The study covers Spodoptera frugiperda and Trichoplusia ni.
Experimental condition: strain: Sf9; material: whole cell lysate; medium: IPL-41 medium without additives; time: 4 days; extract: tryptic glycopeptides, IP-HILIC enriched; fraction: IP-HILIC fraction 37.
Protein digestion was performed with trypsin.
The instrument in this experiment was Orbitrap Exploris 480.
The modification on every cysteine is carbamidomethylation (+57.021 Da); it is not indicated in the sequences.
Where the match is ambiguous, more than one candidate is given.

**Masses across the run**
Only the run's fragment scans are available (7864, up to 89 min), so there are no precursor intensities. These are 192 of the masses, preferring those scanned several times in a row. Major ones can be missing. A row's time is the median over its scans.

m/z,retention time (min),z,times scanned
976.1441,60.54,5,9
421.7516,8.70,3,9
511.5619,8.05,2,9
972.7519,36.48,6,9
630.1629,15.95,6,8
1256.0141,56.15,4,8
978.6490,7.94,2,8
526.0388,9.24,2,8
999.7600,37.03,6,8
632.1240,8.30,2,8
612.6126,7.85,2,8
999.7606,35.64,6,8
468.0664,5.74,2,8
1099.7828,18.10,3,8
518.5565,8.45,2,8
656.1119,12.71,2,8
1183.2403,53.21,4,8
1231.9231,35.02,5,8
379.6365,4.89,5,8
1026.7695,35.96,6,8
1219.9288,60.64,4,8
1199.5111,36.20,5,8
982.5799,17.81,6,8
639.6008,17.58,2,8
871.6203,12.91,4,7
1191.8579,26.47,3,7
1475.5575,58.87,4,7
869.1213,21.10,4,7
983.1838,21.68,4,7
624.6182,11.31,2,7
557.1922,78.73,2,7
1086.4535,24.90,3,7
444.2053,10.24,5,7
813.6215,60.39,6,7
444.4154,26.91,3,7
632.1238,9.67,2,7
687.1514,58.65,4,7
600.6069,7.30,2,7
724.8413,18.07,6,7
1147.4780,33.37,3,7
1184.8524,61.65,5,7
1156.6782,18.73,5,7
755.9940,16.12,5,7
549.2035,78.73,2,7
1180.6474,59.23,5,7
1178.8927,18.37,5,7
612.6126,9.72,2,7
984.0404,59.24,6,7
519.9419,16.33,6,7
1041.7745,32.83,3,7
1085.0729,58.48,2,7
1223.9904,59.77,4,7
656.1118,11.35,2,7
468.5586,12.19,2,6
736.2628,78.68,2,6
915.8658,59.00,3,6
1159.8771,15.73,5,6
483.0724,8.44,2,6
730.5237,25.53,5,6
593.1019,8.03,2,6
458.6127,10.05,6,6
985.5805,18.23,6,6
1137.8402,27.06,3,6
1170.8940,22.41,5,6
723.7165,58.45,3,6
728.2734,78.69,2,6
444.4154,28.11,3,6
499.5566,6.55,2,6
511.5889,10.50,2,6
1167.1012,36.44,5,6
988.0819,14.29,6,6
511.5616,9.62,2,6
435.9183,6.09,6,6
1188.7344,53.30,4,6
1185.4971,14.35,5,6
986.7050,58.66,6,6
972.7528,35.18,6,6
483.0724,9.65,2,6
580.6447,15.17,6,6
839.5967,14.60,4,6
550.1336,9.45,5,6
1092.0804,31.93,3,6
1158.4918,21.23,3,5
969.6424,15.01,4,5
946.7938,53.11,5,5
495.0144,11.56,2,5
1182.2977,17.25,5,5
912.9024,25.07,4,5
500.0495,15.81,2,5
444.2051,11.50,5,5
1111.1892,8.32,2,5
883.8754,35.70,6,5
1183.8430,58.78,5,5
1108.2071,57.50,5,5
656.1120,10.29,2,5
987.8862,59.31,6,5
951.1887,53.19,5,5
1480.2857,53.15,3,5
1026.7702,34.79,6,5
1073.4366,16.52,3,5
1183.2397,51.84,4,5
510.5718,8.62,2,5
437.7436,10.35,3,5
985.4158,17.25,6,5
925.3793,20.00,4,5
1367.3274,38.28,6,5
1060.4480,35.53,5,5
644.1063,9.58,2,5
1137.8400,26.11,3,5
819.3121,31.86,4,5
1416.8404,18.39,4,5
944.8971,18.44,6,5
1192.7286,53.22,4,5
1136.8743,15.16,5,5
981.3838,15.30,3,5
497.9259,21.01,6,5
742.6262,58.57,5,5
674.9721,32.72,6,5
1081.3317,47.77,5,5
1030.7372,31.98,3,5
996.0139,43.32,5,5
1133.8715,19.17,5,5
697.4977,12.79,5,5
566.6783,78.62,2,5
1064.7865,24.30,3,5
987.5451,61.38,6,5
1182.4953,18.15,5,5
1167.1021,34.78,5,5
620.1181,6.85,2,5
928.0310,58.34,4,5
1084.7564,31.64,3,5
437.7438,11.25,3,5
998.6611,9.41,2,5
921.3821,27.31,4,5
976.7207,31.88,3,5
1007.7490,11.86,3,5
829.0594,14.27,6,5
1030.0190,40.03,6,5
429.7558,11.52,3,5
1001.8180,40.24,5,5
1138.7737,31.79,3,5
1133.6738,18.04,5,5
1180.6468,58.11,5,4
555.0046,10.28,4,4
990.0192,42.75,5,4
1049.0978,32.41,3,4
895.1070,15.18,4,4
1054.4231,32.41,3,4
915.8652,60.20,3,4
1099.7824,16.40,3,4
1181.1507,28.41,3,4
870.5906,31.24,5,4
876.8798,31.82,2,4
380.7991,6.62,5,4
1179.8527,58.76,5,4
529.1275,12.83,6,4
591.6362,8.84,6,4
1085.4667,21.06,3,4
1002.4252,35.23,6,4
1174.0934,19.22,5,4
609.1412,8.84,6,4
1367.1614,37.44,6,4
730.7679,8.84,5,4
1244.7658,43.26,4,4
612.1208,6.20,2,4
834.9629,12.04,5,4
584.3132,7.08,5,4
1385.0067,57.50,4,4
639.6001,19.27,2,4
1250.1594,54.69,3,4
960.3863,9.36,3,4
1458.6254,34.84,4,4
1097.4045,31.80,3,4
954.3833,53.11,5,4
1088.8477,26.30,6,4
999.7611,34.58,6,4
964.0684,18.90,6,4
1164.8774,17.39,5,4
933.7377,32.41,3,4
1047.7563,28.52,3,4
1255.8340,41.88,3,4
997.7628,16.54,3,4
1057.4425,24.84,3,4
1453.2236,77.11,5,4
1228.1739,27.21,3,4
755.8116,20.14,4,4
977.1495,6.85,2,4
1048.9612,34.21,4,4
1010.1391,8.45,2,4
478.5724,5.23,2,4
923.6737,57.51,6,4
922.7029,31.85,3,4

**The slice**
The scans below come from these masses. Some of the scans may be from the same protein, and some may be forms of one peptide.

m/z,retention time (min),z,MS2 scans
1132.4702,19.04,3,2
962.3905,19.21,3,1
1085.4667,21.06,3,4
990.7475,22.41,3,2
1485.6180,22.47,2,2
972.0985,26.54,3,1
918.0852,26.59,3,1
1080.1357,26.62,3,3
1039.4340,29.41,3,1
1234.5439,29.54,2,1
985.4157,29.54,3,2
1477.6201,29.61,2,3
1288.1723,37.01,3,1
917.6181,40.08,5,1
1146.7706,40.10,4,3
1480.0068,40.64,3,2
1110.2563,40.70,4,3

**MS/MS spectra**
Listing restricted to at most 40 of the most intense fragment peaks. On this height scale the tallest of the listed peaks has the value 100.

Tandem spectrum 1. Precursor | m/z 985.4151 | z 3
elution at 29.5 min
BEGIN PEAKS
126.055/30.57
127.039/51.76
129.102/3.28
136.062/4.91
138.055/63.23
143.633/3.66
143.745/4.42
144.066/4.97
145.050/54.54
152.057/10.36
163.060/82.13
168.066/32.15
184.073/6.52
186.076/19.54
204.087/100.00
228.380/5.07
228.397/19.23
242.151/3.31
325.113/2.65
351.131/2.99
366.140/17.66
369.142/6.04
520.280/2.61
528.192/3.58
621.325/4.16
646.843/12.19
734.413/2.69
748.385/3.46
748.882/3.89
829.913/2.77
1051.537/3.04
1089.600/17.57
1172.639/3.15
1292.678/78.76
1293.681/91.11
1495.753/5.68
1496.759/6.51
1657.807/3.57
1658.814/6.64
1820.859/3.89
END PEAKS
Potential peptides:
1. IQN[Glycan:HexNAc2Hex9]LTMIEK, probable
Protein: SFRICE_023375 (SFRICE_023375, A0A2H1V761)
Marked peaks:
y1-H2O: 129.102
oxonium HexNAc fragment: 138.055
oxonium HexNAc fragment: 144.066
oxonium HexNAc-2H2O: 168.066
oxonium HexNAc-H2O: 186.076
oxonium HexNAc: 204.087
b2: 242.151
oxonium HexHexNAc: 366.140
y4: 520.280
oxonium Hex2HexNAc: 528.192
y5: 621.325
Y1 2+: 646.843
y6: 734.413
Y2 2+: 748.385
Y2 2+ isotope: 748.882
Y0: 1089.600
Y1: 1292.678
Y1 isotope: 1293.681
Y2: 1495.753
Y2 isotope: 1496.759
Y3: 1657.807
Y3 isotope: 1658.814

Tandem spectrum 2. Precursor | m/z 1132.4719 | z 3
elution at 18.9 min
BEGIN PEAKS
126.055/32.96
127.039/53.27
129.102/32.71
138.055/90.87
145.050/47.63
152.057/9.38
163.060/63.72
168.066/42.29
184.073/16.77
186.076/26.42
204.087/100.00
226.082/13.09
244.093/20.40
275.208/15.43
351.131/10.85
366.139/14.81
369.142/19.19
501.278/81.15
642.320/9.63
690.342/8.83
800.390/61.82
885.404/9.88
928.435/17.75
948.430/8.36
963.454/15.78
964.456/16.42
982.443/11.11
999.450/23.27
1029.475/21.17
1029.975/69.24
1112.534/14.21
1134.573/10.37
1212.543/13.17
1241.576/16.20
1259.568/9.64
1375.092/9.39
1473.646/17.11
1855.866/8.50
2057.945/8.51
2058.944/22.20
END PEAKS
Potential peptides: not identified

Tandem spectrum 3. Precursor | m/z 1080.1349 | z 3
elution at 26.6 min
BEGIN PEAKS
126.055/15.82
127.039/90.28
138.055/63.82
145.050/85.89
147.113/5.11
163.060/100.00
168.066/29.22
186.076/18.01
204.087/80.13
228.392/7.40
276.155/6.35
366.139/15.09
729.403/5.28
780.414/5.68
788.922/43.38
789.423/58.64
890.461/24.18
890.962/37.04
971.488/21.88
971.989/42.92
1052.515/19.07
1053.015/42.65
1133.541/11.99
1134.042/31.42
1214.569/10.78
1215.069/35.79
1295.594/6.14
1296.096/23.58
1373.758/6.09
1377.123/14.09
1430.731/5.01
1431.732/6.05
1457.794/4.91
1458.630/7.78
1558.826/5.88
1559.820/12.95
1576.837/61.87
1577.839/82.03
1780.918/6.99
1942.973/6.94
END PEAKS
Potential peptides:
1. QRIQN[Glycan:HexNAc2Hex9]LTMIEK, probable
Protein: SFRICE_023375 (SFRICE_023375, A0A2H1V761)
Marked peaks:
oxonium HexNAc fragment: 138.055
y1: 147.113
oxonium HexNAc-2H2O: 168.066
oxonium HexNAc-H2O: 186.076
oxonium HexNAc: 204.087
y2: 276.155
oxonium HexHexNAc: 366.139
Y1 2+: 788.922
Y1 2+ isotope: 789.423
Y2 2+: 890.461
Y2 2+ isotope: 890.962
Y3 2+: 971.488
Y3 2+ isotope: 971.989
Y4 2+: 1052.515
Y4 2+ isotope: 1053.015
Y5 2+: 1133.541
Y5 2+ isotope: 1134.042
Y0: 1373.758
Y1: 1576.837
Y1 isotope: 1577.839

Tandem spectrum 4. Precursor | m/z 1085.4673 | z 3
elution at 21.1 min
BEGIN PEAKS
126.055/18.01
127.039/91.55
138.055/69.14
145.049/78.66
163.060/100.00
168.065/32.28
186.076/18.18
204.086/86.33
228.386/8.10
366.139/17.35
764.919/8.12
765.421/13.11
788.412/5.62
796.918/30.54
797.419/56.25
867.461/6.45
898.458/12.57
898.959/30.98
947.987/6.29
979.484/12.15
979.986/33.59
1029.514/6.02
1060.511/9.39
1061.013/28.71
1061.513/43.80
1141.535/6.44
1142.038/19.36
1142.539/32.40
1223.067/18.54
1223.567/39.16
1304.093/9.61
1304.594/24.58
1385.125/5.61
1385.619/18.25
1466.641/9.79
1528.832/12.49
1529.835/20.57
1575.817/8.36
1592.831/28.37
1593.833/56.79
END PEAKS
Potential peptides: unidentified

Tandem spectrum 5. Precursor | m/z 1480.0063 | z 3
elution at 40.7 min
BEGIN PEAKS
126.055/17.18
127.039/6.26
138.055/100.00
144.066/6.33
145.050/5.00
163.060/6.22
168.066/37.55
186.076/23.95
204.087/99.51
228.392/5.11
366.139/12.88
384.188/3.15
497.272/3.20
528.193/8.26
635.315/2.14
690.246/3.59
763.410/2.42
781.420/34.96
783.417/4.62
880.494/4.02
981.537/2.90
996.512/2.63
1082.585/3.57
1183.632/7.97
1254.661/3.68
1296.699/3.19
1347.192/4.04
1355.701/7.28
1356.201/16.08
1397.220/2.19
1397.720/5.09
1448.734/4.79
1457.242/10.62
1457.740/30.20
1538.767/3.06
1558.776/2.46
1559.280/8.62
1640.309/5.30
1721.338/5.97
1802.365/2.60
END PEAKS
Potential peptides:
1. SPAQLSQANVTNITTTVPGHTLEK with an N-glycan of about 1931 Da, composition not settled, probable
Protein: Ig-like and fibronectin type-III domain-containing protein 1 isoform X1 (LOC118271670, A0A9R0ELV8)
Marked peaks:
oxonium HexNAc fragment: 138.055
oxonium HexNAc fragment: 144.066
oxonium HexNAc-2H2O: 168.066
oxonium HexNAc-H2O: 186.076
oxonium HexNAc: 204.087
oxonium HexHexNAc: 366.139
b4: 384.188
b5: 497.272
oxonium Hex2HexNAc: 528.193
internal PGHTLE: 635.315
y7-H2O: 763.410
y7: 781.420
y8: 880.494
y9: 981.537
b10: 996.512
y10: 1082.585
y11: 1183.632
Y1 2+: 1355.701
Y1 2+ isotope: 1356.201
Y2 2+: 1457.242
Y2 2+ isotope: 1457.740

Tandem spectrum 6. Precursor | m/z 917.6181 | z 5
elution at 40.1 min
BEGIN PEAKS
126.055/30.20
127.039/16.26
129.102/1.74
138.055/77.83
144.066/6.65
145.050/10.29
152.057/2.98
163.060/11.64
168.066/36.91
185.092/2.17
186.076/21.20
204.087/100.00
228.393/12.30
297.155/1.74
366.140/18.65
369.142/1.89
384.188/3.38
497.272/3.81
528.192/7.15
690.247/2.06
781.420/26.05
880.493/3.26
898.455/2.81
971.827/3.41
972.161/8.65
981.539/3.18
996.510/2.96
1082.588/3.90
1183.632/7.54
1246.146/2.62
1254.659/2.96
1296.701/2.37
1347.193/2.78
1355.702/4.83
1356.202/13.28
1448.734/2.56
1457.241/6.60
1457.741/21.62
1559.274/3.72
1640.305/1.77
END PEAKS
Potential peptides:
1. SPAQLSQANVTNITTTVPGHTLEK, glycosylated (about 2077 Da of glycan, composition uncertain), probable
Protein: Ig-like and fibronectin type-III domain-containing protein 1 isoform X1 (LOC118271670, A0A9R0ELV8)
Marked peaks:
y1-H2O: 129.102
oxonium HexNAc fragment: 138.055
oxonium HexNAc fragment: 144.066
oxonium HexNAc-2H2O: 168.066
b2: 185.092
oxonium HexNAc-H2O: 186.076
oxonium HexNAc: 204.087
internal PAQ: 297.155
oxonium HexHexNAc: 366.140
b4: 384.188
b5: 497.272
oxonium Hex2HexNAc: 528.192
y7: 781.420
y8: 880.493
Y2 3+: 971.827
Y2 3+ isotope: 972.161
y9: 981.539
b10: 996.510
y10: 1082.588
y11: 1183.632
Y1 2+: 1355.702
Y1 2+ isotope: 1356.202
Y2 2+: 1457.241
Y2 2+ isotope: 1457.741

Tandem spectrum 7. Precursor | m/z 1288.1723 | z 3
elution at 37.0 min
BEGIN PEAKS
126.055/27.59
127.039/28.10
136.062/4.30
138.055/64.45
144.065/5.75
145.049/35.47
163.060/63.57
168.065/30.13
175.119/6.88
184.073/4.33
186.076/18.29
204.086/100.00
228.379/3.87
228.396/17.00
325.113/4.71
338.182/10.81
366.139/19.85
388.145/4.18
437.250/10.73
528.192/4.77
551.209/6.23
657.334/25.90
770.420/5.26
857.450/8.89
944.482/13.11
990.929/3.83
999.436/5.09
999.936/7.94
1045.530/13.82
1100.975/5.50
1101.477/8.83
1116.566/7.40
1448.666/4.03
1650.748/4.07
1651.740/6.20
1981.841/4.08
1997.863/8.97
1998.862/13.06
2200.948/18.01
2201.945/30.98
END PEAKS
Potential peptides:
1. DTGNYGCN[Glycan:HexNAc2Hex9]ATSSIGYVYR, probable
Protein: Hemolin (LOC118275568, A0A9R0DWQ6)
Marked peaks:
oxonium HexNAc fragment: 138.055
oxonium HexNAc fragment: 144.065
oxonium HexNAc-2H2O: 168.065
y1: 175.119
oxonium HexNAc-H2O: 186.076
oxonium HexNAc: 204.086
y2: 338.182
oxonium HexHexNAc: 366.139
b4: 388.145
y3: 437.250
oxonium Hex2HexNAc: 528.192
b5: 551.209
y5: 657.334
y6: 770.420
y7: 857.450
y8: 944.482
Y0 2+: 999.436
Y0 2+ isotope: 999.936
y9: 1045.530
Y1 2+: 1100.975
Y1 2+ isotope: 1101.477
y10: 1116.566
Y0: 1997.863
Y0 isotope: 1998.862
Y1: 2200.948
Y1 isotope: 2201.945

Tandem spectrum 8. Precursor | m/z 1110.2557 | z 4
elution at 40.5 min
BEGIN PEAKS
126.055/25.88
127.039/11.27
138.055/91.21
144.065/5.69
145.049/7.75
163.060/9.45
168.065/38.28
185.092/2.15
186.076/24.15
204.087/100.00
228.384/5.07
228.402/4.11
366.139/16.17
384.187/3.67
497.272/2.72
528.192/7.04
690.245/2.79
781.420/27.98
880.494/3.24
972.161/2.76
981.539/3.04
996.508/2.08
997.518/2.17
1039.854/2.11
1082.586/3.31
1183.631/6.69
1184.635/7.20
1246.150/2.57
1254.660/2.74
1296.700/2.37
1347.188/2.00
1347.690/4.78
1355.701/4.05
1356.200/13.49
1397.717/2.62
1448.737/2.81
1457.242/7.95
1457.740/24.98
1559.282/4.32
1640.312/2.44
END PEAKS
Potential peptides:
1. SPAQLSQANVTNITTTVPGHTLEK with an N-glycan of about 1931 Da, composition not settled, probable
Protein: Ig-like and fibronectin type-III domain-containing protein 1 isoform X1 (LOC118271670, A0A9R0ELV8)
Marked peaks:
oxonium HexNAc fragment: 138.055
oxonium HexNAc fragment: 144.065
oxonium HexNAc-2H2O: 168.065
b2: 185.092
oxonium HexNAc-H2O: 186.076
oxonium HexNAc: 204.087
oxonium HexHexNAc: 366.139
b4: 384.187
b5: 497.272
oxonium Hex2HexNAc: 528.192
y7: 781.420
y8: 880.494
y9: 981.539
b10: 996.508
y19-NH3 2+: 997.518
y10: 1082.586
y11: 1183.631
y11 isotope: 1184.635
Y1 2+: 1355.701
Y2 2+: 1457.242
Y2 2+ isotope: 1457.740

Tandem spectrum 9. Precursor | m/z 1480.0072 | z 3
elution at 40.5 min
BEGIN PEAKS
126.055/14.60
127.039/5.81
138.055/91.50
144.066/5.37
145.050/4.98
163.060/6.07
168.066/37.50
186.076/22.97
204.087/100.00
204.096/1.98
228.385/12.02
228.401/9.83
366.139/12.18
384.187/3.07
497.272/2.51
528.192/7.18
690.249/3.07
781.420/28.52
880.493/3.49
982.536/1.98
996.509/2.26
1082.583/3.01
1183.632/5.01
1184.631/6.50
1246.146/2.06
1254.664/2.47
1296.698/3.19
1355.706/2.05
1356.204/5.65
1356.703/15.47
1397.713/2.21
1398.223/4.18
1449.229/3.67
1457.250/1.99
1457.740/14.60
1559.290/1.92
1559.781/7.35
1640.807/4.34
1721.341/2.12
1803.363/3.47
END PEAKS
Potential peptides:
1. SPAQLSQANVTNITTTVPGHTLEK plus an N-glycan near 1931 Da; its composition is open, probable
Protein: Ig-like and fibronectin type-III domain-containing protein 1 isoform X1 (LOC118271670, A0A9R0ELV8)
Marked peaks:
oxonium HexNAc fragment: 138.055
oxonium HexNAc fragment: 144.066
oxonium HexNAc-2H2O: 168.066
oxonium HexNAc-H2O: 186.076
oxonium HexNAc: 204.087
oxonium HexHexNAc: 366.139
b4: 384.187
b5: 497.272
oxonium Hex2HexNAc: 528.192
y7: 781.420
y8: 880.493
b10: 996.509
y10: 1082.583
y11: 1183.632
y11 isotope: 1184.631
Y1 2+: 1355.706
Y1 2+ isotope: 1356.204
Y1 2+ 2nd isotope: 1356.703
Y2 2+: 1457.250

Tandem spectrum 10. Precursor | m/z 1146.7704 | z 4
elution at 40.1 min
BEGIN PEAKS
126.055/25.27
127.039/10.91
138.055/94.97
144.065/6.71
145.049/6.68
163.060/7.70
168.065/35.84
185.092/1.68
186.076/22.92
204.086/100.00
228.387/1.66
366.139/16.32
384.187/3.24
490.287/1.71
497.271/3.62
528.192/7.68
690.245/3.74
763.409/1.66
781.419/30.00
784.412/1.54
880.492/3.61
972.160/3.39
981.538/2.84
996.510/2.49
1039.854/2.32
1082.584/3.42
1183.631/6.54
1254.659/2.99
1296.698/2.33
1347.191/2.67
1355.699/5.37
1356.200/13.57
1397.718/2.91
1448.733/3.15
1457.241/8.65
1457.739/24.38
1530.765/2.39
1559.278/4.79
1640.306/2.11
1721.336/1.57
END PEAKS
Potential peptides:
1. SPAQLSQANVTNITTTVPGHTLEK with an N-glycan of about 2077 Da, composition not settled, probable
Protein: Ig-like and fibronectin type-III domain-containing protein 1 isoform X1 (LOC118271670, A0A9R0ELV8)
Marked peaks:
oxonium HexNAc fragment: 138.055
oxonium HexNAc fragment: 144.065
oxonium HexNAc-2H2O: 168.065
b2: 185.092
oxonium HexNAc-H2O: 186.076
oxonium HexNAc: 204.086
oxonium HexHexNAc: 366.139
b4: 384.187
y4: 490.287
b5: 497.271
oxonium Hex2HexNAc: 528.192
y7-H2O: 763.409
y7: 781.419
y8: 880.492
y9: 981.538
b10: 996.510
y10: 1082.584
y11: 1183.631
Y1 2+: 1355.699
Y1 2+ isotope: 1356.200
Y2 2+: 1457.241
Y2 2+ isotope: 1457.739

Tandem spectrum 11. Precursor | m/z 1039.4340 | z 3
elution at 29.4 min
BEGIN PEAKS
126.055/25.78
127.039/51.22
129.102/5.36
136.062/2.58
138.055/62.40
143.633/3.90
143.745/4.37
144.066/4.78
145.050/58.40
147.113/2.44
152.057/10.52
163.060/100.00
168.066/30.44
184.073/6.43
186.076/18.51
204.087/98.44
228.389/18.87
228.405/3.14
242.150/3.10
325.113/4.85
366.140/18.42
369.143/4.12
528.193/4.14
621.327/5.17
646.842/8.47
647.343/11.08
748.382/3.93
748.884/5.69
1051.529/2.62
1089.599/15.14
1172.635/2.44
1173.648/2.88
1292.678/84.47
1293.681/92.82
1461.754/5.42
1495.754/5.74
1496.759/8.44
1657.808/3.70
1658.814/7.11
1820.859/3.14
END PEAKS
Potential peptides:
1. IQN[Glycan:HexNAc2Hex10]LTMIEK, probable
Protein: SFRICE_023375 (SFRICE_023375, A0A2H1V761)
Marked peaks:
y1-H2O: 129.102
oxonium HexNAc fragment: 138.055
oxonium HexNAc fragment: 144.066
y1: 147.113
oxonium HexNAc-2H2O: 168.066
oxonium HexNAc-H2O: 186.076
oxonium HexNAc: 204.087
b2: 242.150
oxonium HexHexNAc: 366.140
oxonium Hex2HexNAc: 528.193
y5: 621.327
Y1 2+: 646.842
Y1 2+ isotope: 647.343
Y2 2+: 748.382
Y2 2+ isotope: 748.884
Y0: 1089.599
Y1: 1292.678
Y1 isotope: 1293.681
Y2: 1495.754
Y2 isotope: 1496.759
Y3: 1657.808
Y3 isotope: 1658.814

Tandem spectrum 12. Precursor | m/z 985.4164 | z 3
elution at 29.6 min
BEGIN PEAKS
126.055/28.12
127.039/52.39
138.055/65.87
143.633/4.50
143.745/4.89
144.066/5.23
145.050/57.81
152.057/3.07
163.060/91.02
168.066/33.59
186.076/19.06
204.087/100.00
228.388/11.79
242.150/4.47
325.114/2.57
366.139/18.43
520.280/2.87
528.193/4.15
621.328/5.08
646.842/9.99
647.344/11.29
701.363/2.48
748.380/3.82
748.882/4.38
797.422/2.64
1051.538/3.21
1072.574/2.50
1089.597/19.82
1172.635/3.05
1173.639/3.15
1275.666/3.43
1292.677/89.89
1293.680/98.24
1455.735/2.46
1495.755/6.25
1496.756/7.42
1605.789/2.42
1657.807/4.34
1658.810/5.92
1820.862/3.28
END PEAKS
Potential peptides:
1. IQN[Glycan:HexNAc2Hex9]LTMIEK, probable
Protein: SFRICE_023375 (SFRICE_023375, A0A2H1V761)
Marked peaks:
oxonium HexNAc fragment: 138.055
oxonium HexNAc fragment: 144.066
oxonium HexNAc-2H2O: 168.066
oxonium HexNAc-H2O: 186.076
oxonium HexNAc: 204.087
b2: 242.150
oxonium HexHexNAc: 366.139
y4: 520.280
oxonium Hex2HexNAc: 528.193
y5: 621.328
Y1 2+: 646.842
Y1 2+ isotope: 647.344
b6: 701.363
Y2 2+: 748.380
Y2 2+ isotope: 748.882
b7-NH3: 797.422
Y0: 1089.597
Y1: 1292.677
Y1 isotope: 1293.680
Y2: 1495.755
Y2 isotope: 1496.756
Y3: 1657.807
Y3 isotope: 1658.810

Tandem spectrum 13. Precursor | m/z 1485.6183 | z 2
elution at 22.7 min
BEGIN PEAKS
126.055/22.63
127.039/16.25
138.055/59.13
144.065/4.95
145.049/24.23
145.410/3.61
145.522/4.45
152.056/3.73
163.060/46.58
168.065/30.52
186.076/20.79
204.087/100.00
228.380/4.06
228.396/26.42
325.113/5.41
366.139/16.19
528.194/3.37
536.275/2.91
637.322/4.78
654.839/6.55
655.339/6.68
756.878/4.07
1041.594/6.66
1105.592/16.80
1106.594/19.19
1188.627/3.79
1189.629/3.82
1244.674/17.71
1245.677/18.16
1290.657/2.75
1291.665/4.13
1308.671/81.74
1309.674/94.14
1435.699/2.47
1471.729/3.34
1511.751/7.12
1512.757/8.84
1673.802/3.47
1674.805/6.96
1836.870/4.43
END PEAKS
Potential peptides:
1. IQN[Glycan:HexNAc2Hex9]LTM[Oxidation]IEK, probable
Protein: SFRICE_023375 (SFRICE_023375, A0A2H1V761)
Marked peaks:
oxonium HexNAc fragment: 138.055
oxonium HexNAc fragment: 144.065
oxonium HexNAc-2H2O: 168.065
oxonium HexNAc-H2O: 186.076
oxonium HexNAc: 204.087
oxonium HexHexNAc: 366.139
oxonium Hex2HexNAc: 528.194
y4: 536.275
y5: 637.322
Y1 2+: 654.839
Y1 2+ isotope: 655.339
Y0: 1105.592
Y0 isotope: 1106.594
Y1: 1308.671
Y1 isotope: 1309.674
Y2: 1511.751
Y2 isotope: 1512.757
Y3: 1673.802
Y3 isotope: 1674.805

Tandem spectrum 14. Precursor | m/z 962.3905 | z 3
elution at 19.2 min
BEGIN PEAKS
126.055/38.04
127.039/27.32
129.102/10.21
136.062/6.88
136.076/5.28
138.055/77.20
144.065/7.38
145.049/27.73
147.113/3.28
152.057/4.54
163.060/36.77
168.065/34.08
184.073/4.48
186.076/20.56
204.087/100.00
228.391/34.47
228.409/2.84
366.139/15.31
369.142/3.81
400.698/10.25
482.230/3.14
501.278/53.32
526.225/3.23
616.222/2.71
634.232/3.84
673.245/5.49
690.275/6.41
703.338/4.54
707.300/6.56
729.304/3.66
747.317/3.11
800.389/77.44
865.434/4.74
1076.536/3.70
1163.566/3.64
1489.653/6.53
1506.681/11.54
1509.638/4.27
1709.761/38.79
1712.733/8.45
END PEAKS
Potential peptides:
1. DN[Glycan:HexNAc2Hex6]NSLYPSDPQTR, probable
Protein: Glutathione S-transferase 1 (SFRICE000656.2, A0A2H1WG82)
Marked peaks:
Imm-Y: 136.076
oxonium HexNAc fragment: 138.055
oxonium HexNAc fragment: 144.065
oxonium HexNAc-2H2O: 168.065
oxonium HexNAc-H2O: 186.076
oxonium HexNAc: 204.087
oxonium HexHexNAc: 366.139
y7 2+: 400.698
y8 2+: 482.230
y4: 501.278
b5-H2O: 526.225
b6-NH3: 690.275
y6: 703.338
b6: 707.300
y7: 800.389
y9: 1076.536
y10: 1163.566
Y0: 1506.681
Y1: 1709.761

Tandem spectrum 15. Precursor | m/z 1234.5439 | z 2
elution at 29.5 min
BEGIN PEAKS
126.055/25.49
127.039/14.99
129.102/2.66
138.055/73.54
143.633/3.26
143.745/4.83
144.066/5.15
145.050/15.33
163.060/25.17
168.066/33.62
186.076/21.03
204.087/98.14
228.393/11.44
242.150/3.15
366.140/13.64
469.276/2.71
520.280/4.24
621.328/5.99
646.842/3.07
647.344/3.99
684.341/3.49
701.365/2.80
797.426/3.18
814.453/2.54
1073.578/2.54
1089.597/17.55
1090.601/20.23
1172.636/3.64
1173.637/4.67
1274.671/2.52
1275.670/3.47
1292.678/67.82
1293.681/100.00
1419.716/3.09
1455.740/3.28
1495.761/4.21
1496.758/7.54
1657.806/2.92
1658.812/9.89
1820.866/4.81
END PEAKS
Potential peptides:
1. IQN[Glycan:HexNAc2Hex6]LTMIEK, probable
Protein: SFRICE_023375 (SFRICE_023375, A0A2H1V761)
Marked peaks:
y1-H2O: 129.102
oxonium HexNAc fragment: 138.055
oxonium HexNAc fragment: 144.066
oxonium HexNAc-2H2O: 168.066
oxonium HexNAc-H2O: 186.076
oxonium HexNAc: 204.087
b2: 242.150
oxonium HexHexNAc: 366.140
b4: 469.276
y4: 520.280
y5: 621.328
Y1 2+: 646.842
Y1 2+ isotope: 647.344
b6-NH3: 684.341
b6: 701.365
b7-NH3: 797.426
b7: 814.453
Y0: 1089.597
Y0 isotope: 1090.601
Y1: 1292.678
Y1 isotope: 1293.681
Y2: 1495.761
Y2 isotope: 1496.758
Y3: 1657.806

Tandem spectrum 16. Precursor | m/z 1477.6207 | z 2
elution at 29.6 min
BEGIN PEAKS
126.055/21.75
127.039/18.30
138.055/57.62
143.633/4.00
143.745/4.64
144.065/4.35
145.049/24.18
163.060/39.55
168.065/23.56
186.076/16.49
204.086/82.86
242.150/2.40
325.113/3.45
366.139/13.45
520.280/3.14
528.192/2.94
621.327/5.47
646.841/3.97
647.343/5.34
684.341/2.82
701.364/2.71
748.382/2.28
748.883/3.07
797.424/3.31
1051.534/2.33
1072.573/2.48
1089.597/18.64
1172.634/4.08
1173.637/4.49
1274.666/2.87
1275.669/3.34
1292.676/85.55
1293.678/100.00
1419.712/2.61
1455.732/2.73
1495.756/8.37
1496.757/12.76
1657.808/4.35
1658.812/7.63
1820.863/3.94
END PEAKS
Potential peptides:
1. IQN[Glycan:HexNAc2Hex9]LTMIEK, probable
Protein: SFRICE_023375 (SFRICE_023375, A0A2H1V761)
Marked peaks:
oxonium HexNAc fragment: 138.055
oxonium HexNAc fragment: 144.065
oxonium HexNAc-2H2O: 168.065
oxonium HexNAc-H2O: 186.076
oxonium HexNAc: 204.086
b2: 242.150
oxonium HexHexNAc: 366.139
y4: 520.280
oxonium Hex2HexNAc: 528.192
y5: 621.327
Y1 2+: 646.841
Y1 2+ isotope: 647.343
b6-NH3: 684.341
b6: 701.364
Y2 2+: 748.382
Y2 2+ isotope: 748.883
b7-NH3: 797.424
Y0: 1089.597
Y1: 1292.676
Y1 isotope: 1293.678
Y2: 1495.756
Y2 isotope: 1496.757
Y3: 1657.808
Y3 isotope: 1658.812

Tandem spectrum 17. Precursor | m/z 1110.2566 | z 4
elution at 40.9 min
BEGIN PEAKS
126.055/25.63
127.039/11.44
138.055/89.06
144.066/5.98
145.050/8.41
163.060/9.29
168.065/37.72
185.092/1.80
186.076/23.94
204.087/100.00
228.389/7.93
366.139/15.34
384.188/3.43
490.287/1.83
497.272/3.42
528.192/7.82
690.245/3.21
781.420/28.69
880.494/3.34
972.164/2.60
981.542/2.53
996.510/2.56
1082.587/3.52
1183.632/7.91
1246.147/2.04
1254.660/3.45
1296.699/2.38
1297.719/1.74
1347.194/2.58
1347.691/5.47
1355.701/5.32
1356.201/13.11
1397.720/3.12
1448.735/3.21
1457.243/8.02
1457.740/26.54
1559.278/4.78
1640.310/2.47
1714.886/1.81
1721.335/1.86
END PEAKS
Potential peptides:
1. SPAQLSQANVTNITTTVPGHTLEK with an N-glycan of about 1931 Da, composition not settled, probable
Protein: Ig-like and fibronectin type-III domain-containing protein 1 isoform X1 (LOC118271670, A0A9R0ELV8)
Marked peaks:
oxonium HexNAc fragment: 138.055
oxonium HexNAc fragment: 144.066
oxonium HexNAc-2H2O: 168.065
b2: 185.092
oxonium HexNAc-H2O: 186.076
oxonium HexNAc: 204.087
oxonium HexHexNAc: 366.139
b4: 384.188
y4: 490.287
b5: 497.272
oxonium Hex2HexNAc: 528.192
y7: 781.420
y8: 880.494
y9: 981.542
b10: 996.510
y10: 1082.587
y11: 1183.632
Y1 2+: 1355.701
Y1 2+ isotope: 1356.201
Y2 2+: 1457.243
Y2 2+ isotope: 1457.740

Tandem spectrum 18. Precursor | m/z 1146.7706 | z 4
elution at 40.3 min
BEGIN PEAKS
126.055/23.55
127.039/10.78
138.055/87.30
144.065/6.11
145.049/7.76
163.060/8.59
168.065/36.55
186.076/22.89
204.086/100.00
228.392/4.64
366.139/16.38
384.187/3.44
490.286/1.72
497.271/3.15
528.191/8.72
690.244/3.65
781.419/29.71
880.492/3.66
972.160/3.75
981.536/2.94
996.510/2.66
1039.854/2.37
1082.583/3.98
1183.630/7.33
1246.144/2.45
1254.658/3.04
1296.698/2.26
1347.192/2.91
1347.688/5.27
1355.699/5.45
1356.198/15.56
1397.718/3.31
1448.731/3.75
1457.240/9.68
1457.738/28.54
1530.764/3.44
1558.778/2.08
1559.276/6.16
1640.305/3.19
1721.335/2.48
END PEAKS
Potential peptides:
1. SPAQLSQANVTNITTTVPGHTLEK carrying about 2077 Da of N-glycan of unsettled composition, probable
Protein: Ig-like and fibronectin type-III domain-containing protein 1 isoform X1 (LOC118271670, A0A9R0ELV8)
Marked peaks:
oxonium HexNAc fragment: 138.055
oxonium HexNAc fragment: 144.065
oxonium HexNAc-2H2O: 168.065
oxonium HexNAc-H2O: 186.076
oxonium HexNAc: 204.086
oxonium HexHexNAc: 366.139
b4: 384.187
y4: 490.286
b5: 497.271
oxonium Hex2HexNAc: 528.191
y7: 781.419
y8: 880.492
y9: 981.536
b10: 996.510
y10: 1082.583
y11: 1183.630
Y1 2+: 1355.699
Y1 2+ isotope: 1356.198
Y2 2+: 1457.240
Y2 2+ isotope: 1457.738

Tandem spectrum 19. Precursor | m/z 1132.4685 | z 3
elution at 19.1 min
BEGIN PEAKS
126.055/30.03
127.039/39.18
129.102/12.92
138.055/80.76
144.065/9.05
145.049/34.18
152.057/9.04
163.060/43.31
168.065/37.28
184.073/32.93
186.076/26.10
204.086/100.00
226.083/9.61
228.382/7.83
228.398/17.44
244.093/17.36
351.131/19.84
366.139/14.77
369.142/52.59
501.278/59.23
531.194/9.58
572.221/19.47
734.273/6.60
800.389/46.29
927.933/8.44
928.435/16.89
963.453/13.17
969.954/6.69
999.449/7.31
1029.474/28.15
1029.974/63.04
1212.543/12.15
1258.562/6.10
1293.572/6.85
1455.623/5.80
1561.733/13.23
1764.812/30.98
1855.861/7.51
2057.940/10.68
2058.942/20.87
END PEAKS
Potential peptides:
1. YGKDN[Glycan:HexNAc2Hex7]NSLYPSDPQTR, probable
Protein: Glutathione S-transferase 1 (SFRICE000656.2, A0A2H1WG82)
Marked peaks:
oxonium HexNAc fragment: 138.055
oxonium HexNAc fragment: 144.065
oxonium HexNAc-2H2O: 168.065
oxonium HexNAc-H2O: 186.076
oxonium HexNAc: 204.086
oxonium HexHexNAc: 366.139
y4: 501.278
y7: 800.389
Y0 2+: 927.933
Y0 2+ isotope: 928.435
y8: 963.453
Y1 2+: 1029.474
Y1 2+ isotope: 1029.974
Y1: 2057.940
Y1 isotope: 2058.942

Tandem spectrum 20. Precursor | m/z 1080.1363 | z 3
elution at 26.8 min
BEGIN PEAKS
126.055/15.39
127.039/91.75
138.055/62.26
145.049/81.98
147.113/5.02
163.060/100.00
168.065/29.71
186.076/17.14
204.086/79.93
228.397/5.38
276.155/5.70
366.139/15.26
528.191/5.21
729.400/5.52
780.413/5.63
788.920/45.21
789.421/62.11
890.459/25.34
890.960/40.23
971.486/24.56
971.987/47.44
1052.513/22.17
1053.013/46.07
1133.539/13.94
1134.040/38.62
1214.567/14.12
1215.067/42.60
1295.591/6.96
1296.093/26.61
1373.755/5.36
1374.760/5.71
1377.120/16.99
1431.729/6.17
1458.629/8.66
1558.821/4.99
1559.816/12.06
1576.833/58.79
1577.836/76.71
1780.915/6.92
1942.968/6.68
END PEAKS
Potential peptides:
1. QRIQN[Glycan:HexNAc2Hex9]LTMIEK, probable
Protein: SFRICE_023375 (SFRICE_023375, A0A2H1V761)
Marked peaks:
oxonium HexNAc fragment: 138.055
y1: 147.113
oxonium HexNAc-2H2O: 168.065
oxonium HexNAc-H2O: 186.076
oxonium HexNAc: 204.086
y2: 276.155
oxonium HexHexNAc: 366.139
oxonium Hex2HexNAc: 528.191
Y1 2+: 788.920
Y1 2+ isotope: 789.421
Y2 2+: 890.459
Y2 2+ isotope: 890.960
Y3 2+: 971.486
Y3 2+ isotope: 971.987
Y4 2+: 1052.513
Y4 2+ isotope: 1053.013
Y5 2+: 1133.539
Y0: 1373.755
Y0 isotope: 1374.760
Y1: 1576.833
Y1 isotope: 1577.836

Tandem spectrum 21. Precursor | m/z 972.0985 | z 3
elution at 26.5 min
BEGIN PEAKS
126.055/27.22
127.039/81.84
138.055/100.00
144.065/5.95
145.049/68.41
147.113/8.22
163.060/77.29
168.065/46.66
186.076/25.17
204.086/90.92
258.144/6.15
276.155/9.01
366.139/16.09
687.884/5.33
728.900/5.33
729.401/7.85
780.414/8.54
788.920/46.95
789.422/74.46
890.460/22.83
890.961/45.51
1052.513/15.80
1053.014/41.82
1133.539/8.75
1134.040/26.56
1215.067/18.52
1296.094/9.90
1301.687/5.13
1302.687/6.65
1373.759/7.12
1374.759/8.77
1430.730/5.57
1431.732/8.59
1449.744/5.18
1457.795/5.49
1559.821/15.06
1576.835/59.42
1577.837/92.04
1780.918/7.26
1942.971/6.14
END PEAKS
Potential peptides:
1. QRIQN[Glycan:HexNAc2Hex7]LTMIEK, probable
Protein: SFRICE_023375 (SFRICE_023375, A0A2H1V761)
Marked peaks:
oxonium HexNAc fragment: 138.055
oxonium HexNAc fragment: 144.065
y1: 147.113
oxonium HexNAc-2H2O: 168.065
oxonium HexNAc-H2O: 186.076
oxonium HexNAc: 204.086
y2-H2O: 258.144
y2: 276.155
oxonium HexHexNAc: 366.139
Y1 2+: 788.920
Y1 2+ isotope: 789.422
Y2 2+: 890.460
Y2 2+ isotope: 890.961
Y4 2+: 1052.513
Y5 2+: 1133.539
Y0: 1373.759
Y0 isotope: 1374.759
Y1: 1576.835
Y1 isotope: 1577.837

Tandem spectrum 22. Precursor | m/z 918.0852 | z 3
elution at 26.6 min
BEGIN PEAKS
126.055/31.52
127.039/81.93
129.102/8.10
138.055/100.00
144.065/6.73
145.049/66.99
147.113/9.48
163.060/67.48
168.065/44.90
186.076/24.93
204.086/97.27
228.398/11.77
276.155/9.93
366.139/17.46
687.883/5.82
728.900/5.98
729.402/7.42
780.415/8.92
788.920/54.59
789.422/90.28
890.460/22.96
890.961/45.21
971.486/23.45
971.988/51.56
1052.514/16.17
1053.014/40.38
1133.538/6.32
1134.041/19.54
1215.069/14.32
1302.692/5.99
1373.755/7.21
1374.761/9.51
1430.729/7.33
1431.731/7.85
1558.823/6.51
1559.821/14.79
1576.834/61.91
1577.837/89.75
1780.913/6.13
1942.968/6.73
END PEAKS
Potential peptides:
1. QRIQN[Glycan:HexNAc2Hex6]LTMIEK, probable
Protein: SFRICE_023375 (SFRICE_023375, A0A2H1V761)
Marked peaks:
y1-H2O: 129.102
oxonium HexNAc fragment: 138.055
oxonium HexNAc fragment: 144.065
y1: 147.113
oxonium HexNAc-2H2O: 168.065
oxonium HexNAc-H2O: 186.076
oxonium HexNAc: 204.086
y2: 276.155
oxonium HexHexNAc: 366.139
Y1 2+: 788.920
Y1 2+ isotope: 789.422
Y2 2+: 890.460
Y2 2+ isotope: 890.961
Y3 2+: 971.486
Y3 2+ isotope: 971.988
Y4 2+: 1052.514
Y5 2+: 1133.538
Y0: 1373.755
Y0 isotope: 1374.761
Y1: 1576.834
Y1 isotope: 1577.837

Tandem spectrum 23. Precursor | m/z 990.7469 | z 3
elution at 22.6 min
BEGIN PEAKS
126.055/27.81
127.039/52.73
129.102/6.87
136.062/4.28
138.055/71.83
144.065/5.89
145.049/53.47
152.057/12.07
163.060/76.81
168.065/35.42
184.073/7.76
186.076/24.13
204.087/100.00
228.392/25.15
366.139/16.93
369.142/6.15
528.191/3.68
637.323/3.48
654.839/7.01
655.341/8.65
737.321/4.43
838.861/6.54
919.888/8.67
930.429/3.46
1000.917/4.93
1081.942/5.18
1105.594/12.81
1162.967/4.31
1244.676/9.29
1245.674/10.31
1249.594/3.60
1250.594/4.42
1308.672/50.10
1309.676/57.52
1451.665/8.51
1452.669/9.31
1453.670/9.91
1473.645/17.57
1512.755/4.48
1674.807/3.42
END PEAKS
Potential peptides: no peptide assigned

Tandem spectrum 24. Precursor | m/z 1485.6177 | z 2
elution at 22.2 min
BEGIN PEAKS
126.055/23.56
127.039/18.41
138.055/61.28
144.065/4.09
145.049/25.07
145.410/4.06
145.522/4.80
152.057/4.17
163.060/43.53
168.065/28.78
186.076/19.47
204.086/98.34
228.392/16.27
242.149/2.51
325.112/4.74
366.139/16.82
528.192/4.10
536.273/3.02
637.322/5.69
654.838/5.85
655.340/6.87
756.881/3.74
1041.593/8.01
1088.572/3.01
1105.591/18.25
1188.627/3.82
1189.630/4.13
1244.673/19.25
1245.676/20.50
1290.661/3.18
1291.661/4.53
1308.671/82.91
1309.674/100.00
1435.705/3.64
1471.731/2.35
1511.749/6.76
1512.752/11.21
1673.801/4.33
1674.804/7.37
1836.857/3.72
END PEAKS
Potential peptides:
1. IQN[Glycan:HexNAc2Hex9]LTM[Oxidation]IEK, probable
Protein: SFRICE_023375 (SFRICE_023375, A0A2H1V761)
Marked peaks:
oxonium HexNAc fragment: 138.055
oxonium HexNAc fragment: 144.065
oxonium HexNAc-2H2O: 168.065
oxonium HexNAc-H2O: 186.076
oxonium HexNAc: 204.086
b2: 242.149
oxonium HexHexNAc: 366.139
oxonium Hex2HexNAc: 528.192
y4: 536.273
y5: 637.322
Y1 2+: 654.838
Y1 2+ isotope: 655.340
Y0: 1105.591
Y1: 1308.671
Y1 isotope: 1309.674
Y2: 1511.749
Y2 isotope: 1512.752
Y3: 1673.801
Y3 isotope: 1674.804

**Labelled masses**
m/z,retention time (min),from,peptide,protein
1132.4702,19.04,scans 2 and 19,YGKDN[Glycan:HexNAc2Hex7]NSLYPSDPQTR,Glutathione S-transferase 1 (A0A2H1WG82)
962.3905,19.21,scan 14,DN[Glycan:HexNAc2Hex6]NSLYPSDPQTR,Glutathione S-transferase 1 (A0A2H1WG82)
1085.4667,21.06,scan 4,unknown,-
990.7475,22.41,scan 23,unknown,-
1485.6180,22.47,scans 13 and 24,IQN[Glycan:HexNAc2Hex9]LTM[Oxidation]IEK,SFRICE_023375 (A0A2H1V761)
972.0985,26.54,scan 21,QRIQN[Glycan:HexNAc2Hex7]LTMIEK,SFRICE_023375 (A0A2H1V761)
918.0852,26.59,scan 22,QRIQN[Glycan:HexNAc2Hex6]LTMIEK,SFRICE_023375 (A0A2H1V761)
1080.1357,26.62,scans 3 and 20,QRIQN[Glycan:HexNAc2Hex9]LTMIEK,SFRICE_023375 (A0A2H1V761)
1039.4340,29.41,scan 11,IQN[Glycan:HexNAc2Hex10]LTMIEK,SFRICE_023375 (A0A2H1V761)
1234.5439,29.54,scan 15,IQN[Glycan:HexNAc2Hex6]LTMIEK,SFRICE_023375 (A0A2H1V761)
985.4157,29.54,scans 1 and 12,IQN[Glycan:HexNAc2Hex9]LTMIEK,SFRICE_023375 (A0A2H1V761)
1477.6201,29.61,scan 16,IQN[Glycan:HexNAc2Hex9]LTMIEK,SFRICE_023375 (A0A2H1V761)
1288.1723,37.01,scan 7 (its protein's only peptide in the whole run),DTGNYGCN[Glycan:HexNAc2Hex9]ATSSIGYVYR,Hemolin (A0A9R0DWQ6) (rests on one peptide)
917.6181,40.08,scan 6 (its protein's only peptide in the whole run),"SPAQLSQANVTNITTTVPGHTLEK, glycosylated (about 2077 Da of glycan, composition uncertain)",Ig-like and fibronectin type-III domain-containing protein 1 isoform X1 (A0A9R0ELV8) (rests on one peptide)
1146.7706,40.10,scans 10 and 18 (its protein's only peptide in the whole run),"SPAQLSQANVTNITTTVPGHTLEK with an N-glycan of about 2077 Da, composition not settled",Ig-like and fibronectin type-III domain-containing protein 1 isoform X1 (A0A9R0ELV8) (rests on one peptide)
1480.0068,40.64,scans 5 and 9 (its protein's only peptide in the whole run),SPAQLSQANVTNITTTVPGHTLEK carrying about 1931 Da of N-glycan of unsettled composition,Ig-like and fibronectin type-III domain-containing protein 1 isoform X1 (A0A9R0ELV8) (rests on one peptide)
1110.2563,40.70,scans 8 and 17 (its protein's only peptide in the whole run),SPAQLSQANVTNITTTVPGHTLEK plus an N-glycan near 1931 Da; its composition is open,Ig-like and fibronectin type-III domain-containing protein 1 isoform X1 (A0A9R0ELV8) (rests on one peptide)

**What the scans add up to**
- Scans 1, 3, 11, 12, 13, 15, 16, 20, 21, 22 and 24: 2 peptides of SFRICE_023375 (SFRICE_023375, A0A2H1V761). These scans cover residues 187-197 of its 787 residues.
- Scans 14 and 19: 2 peptides of Glutathione S-transferase 1 (SFRICE000656.2, A0A2H1WG82). These scans cover residues 78-93 of its 221 residues.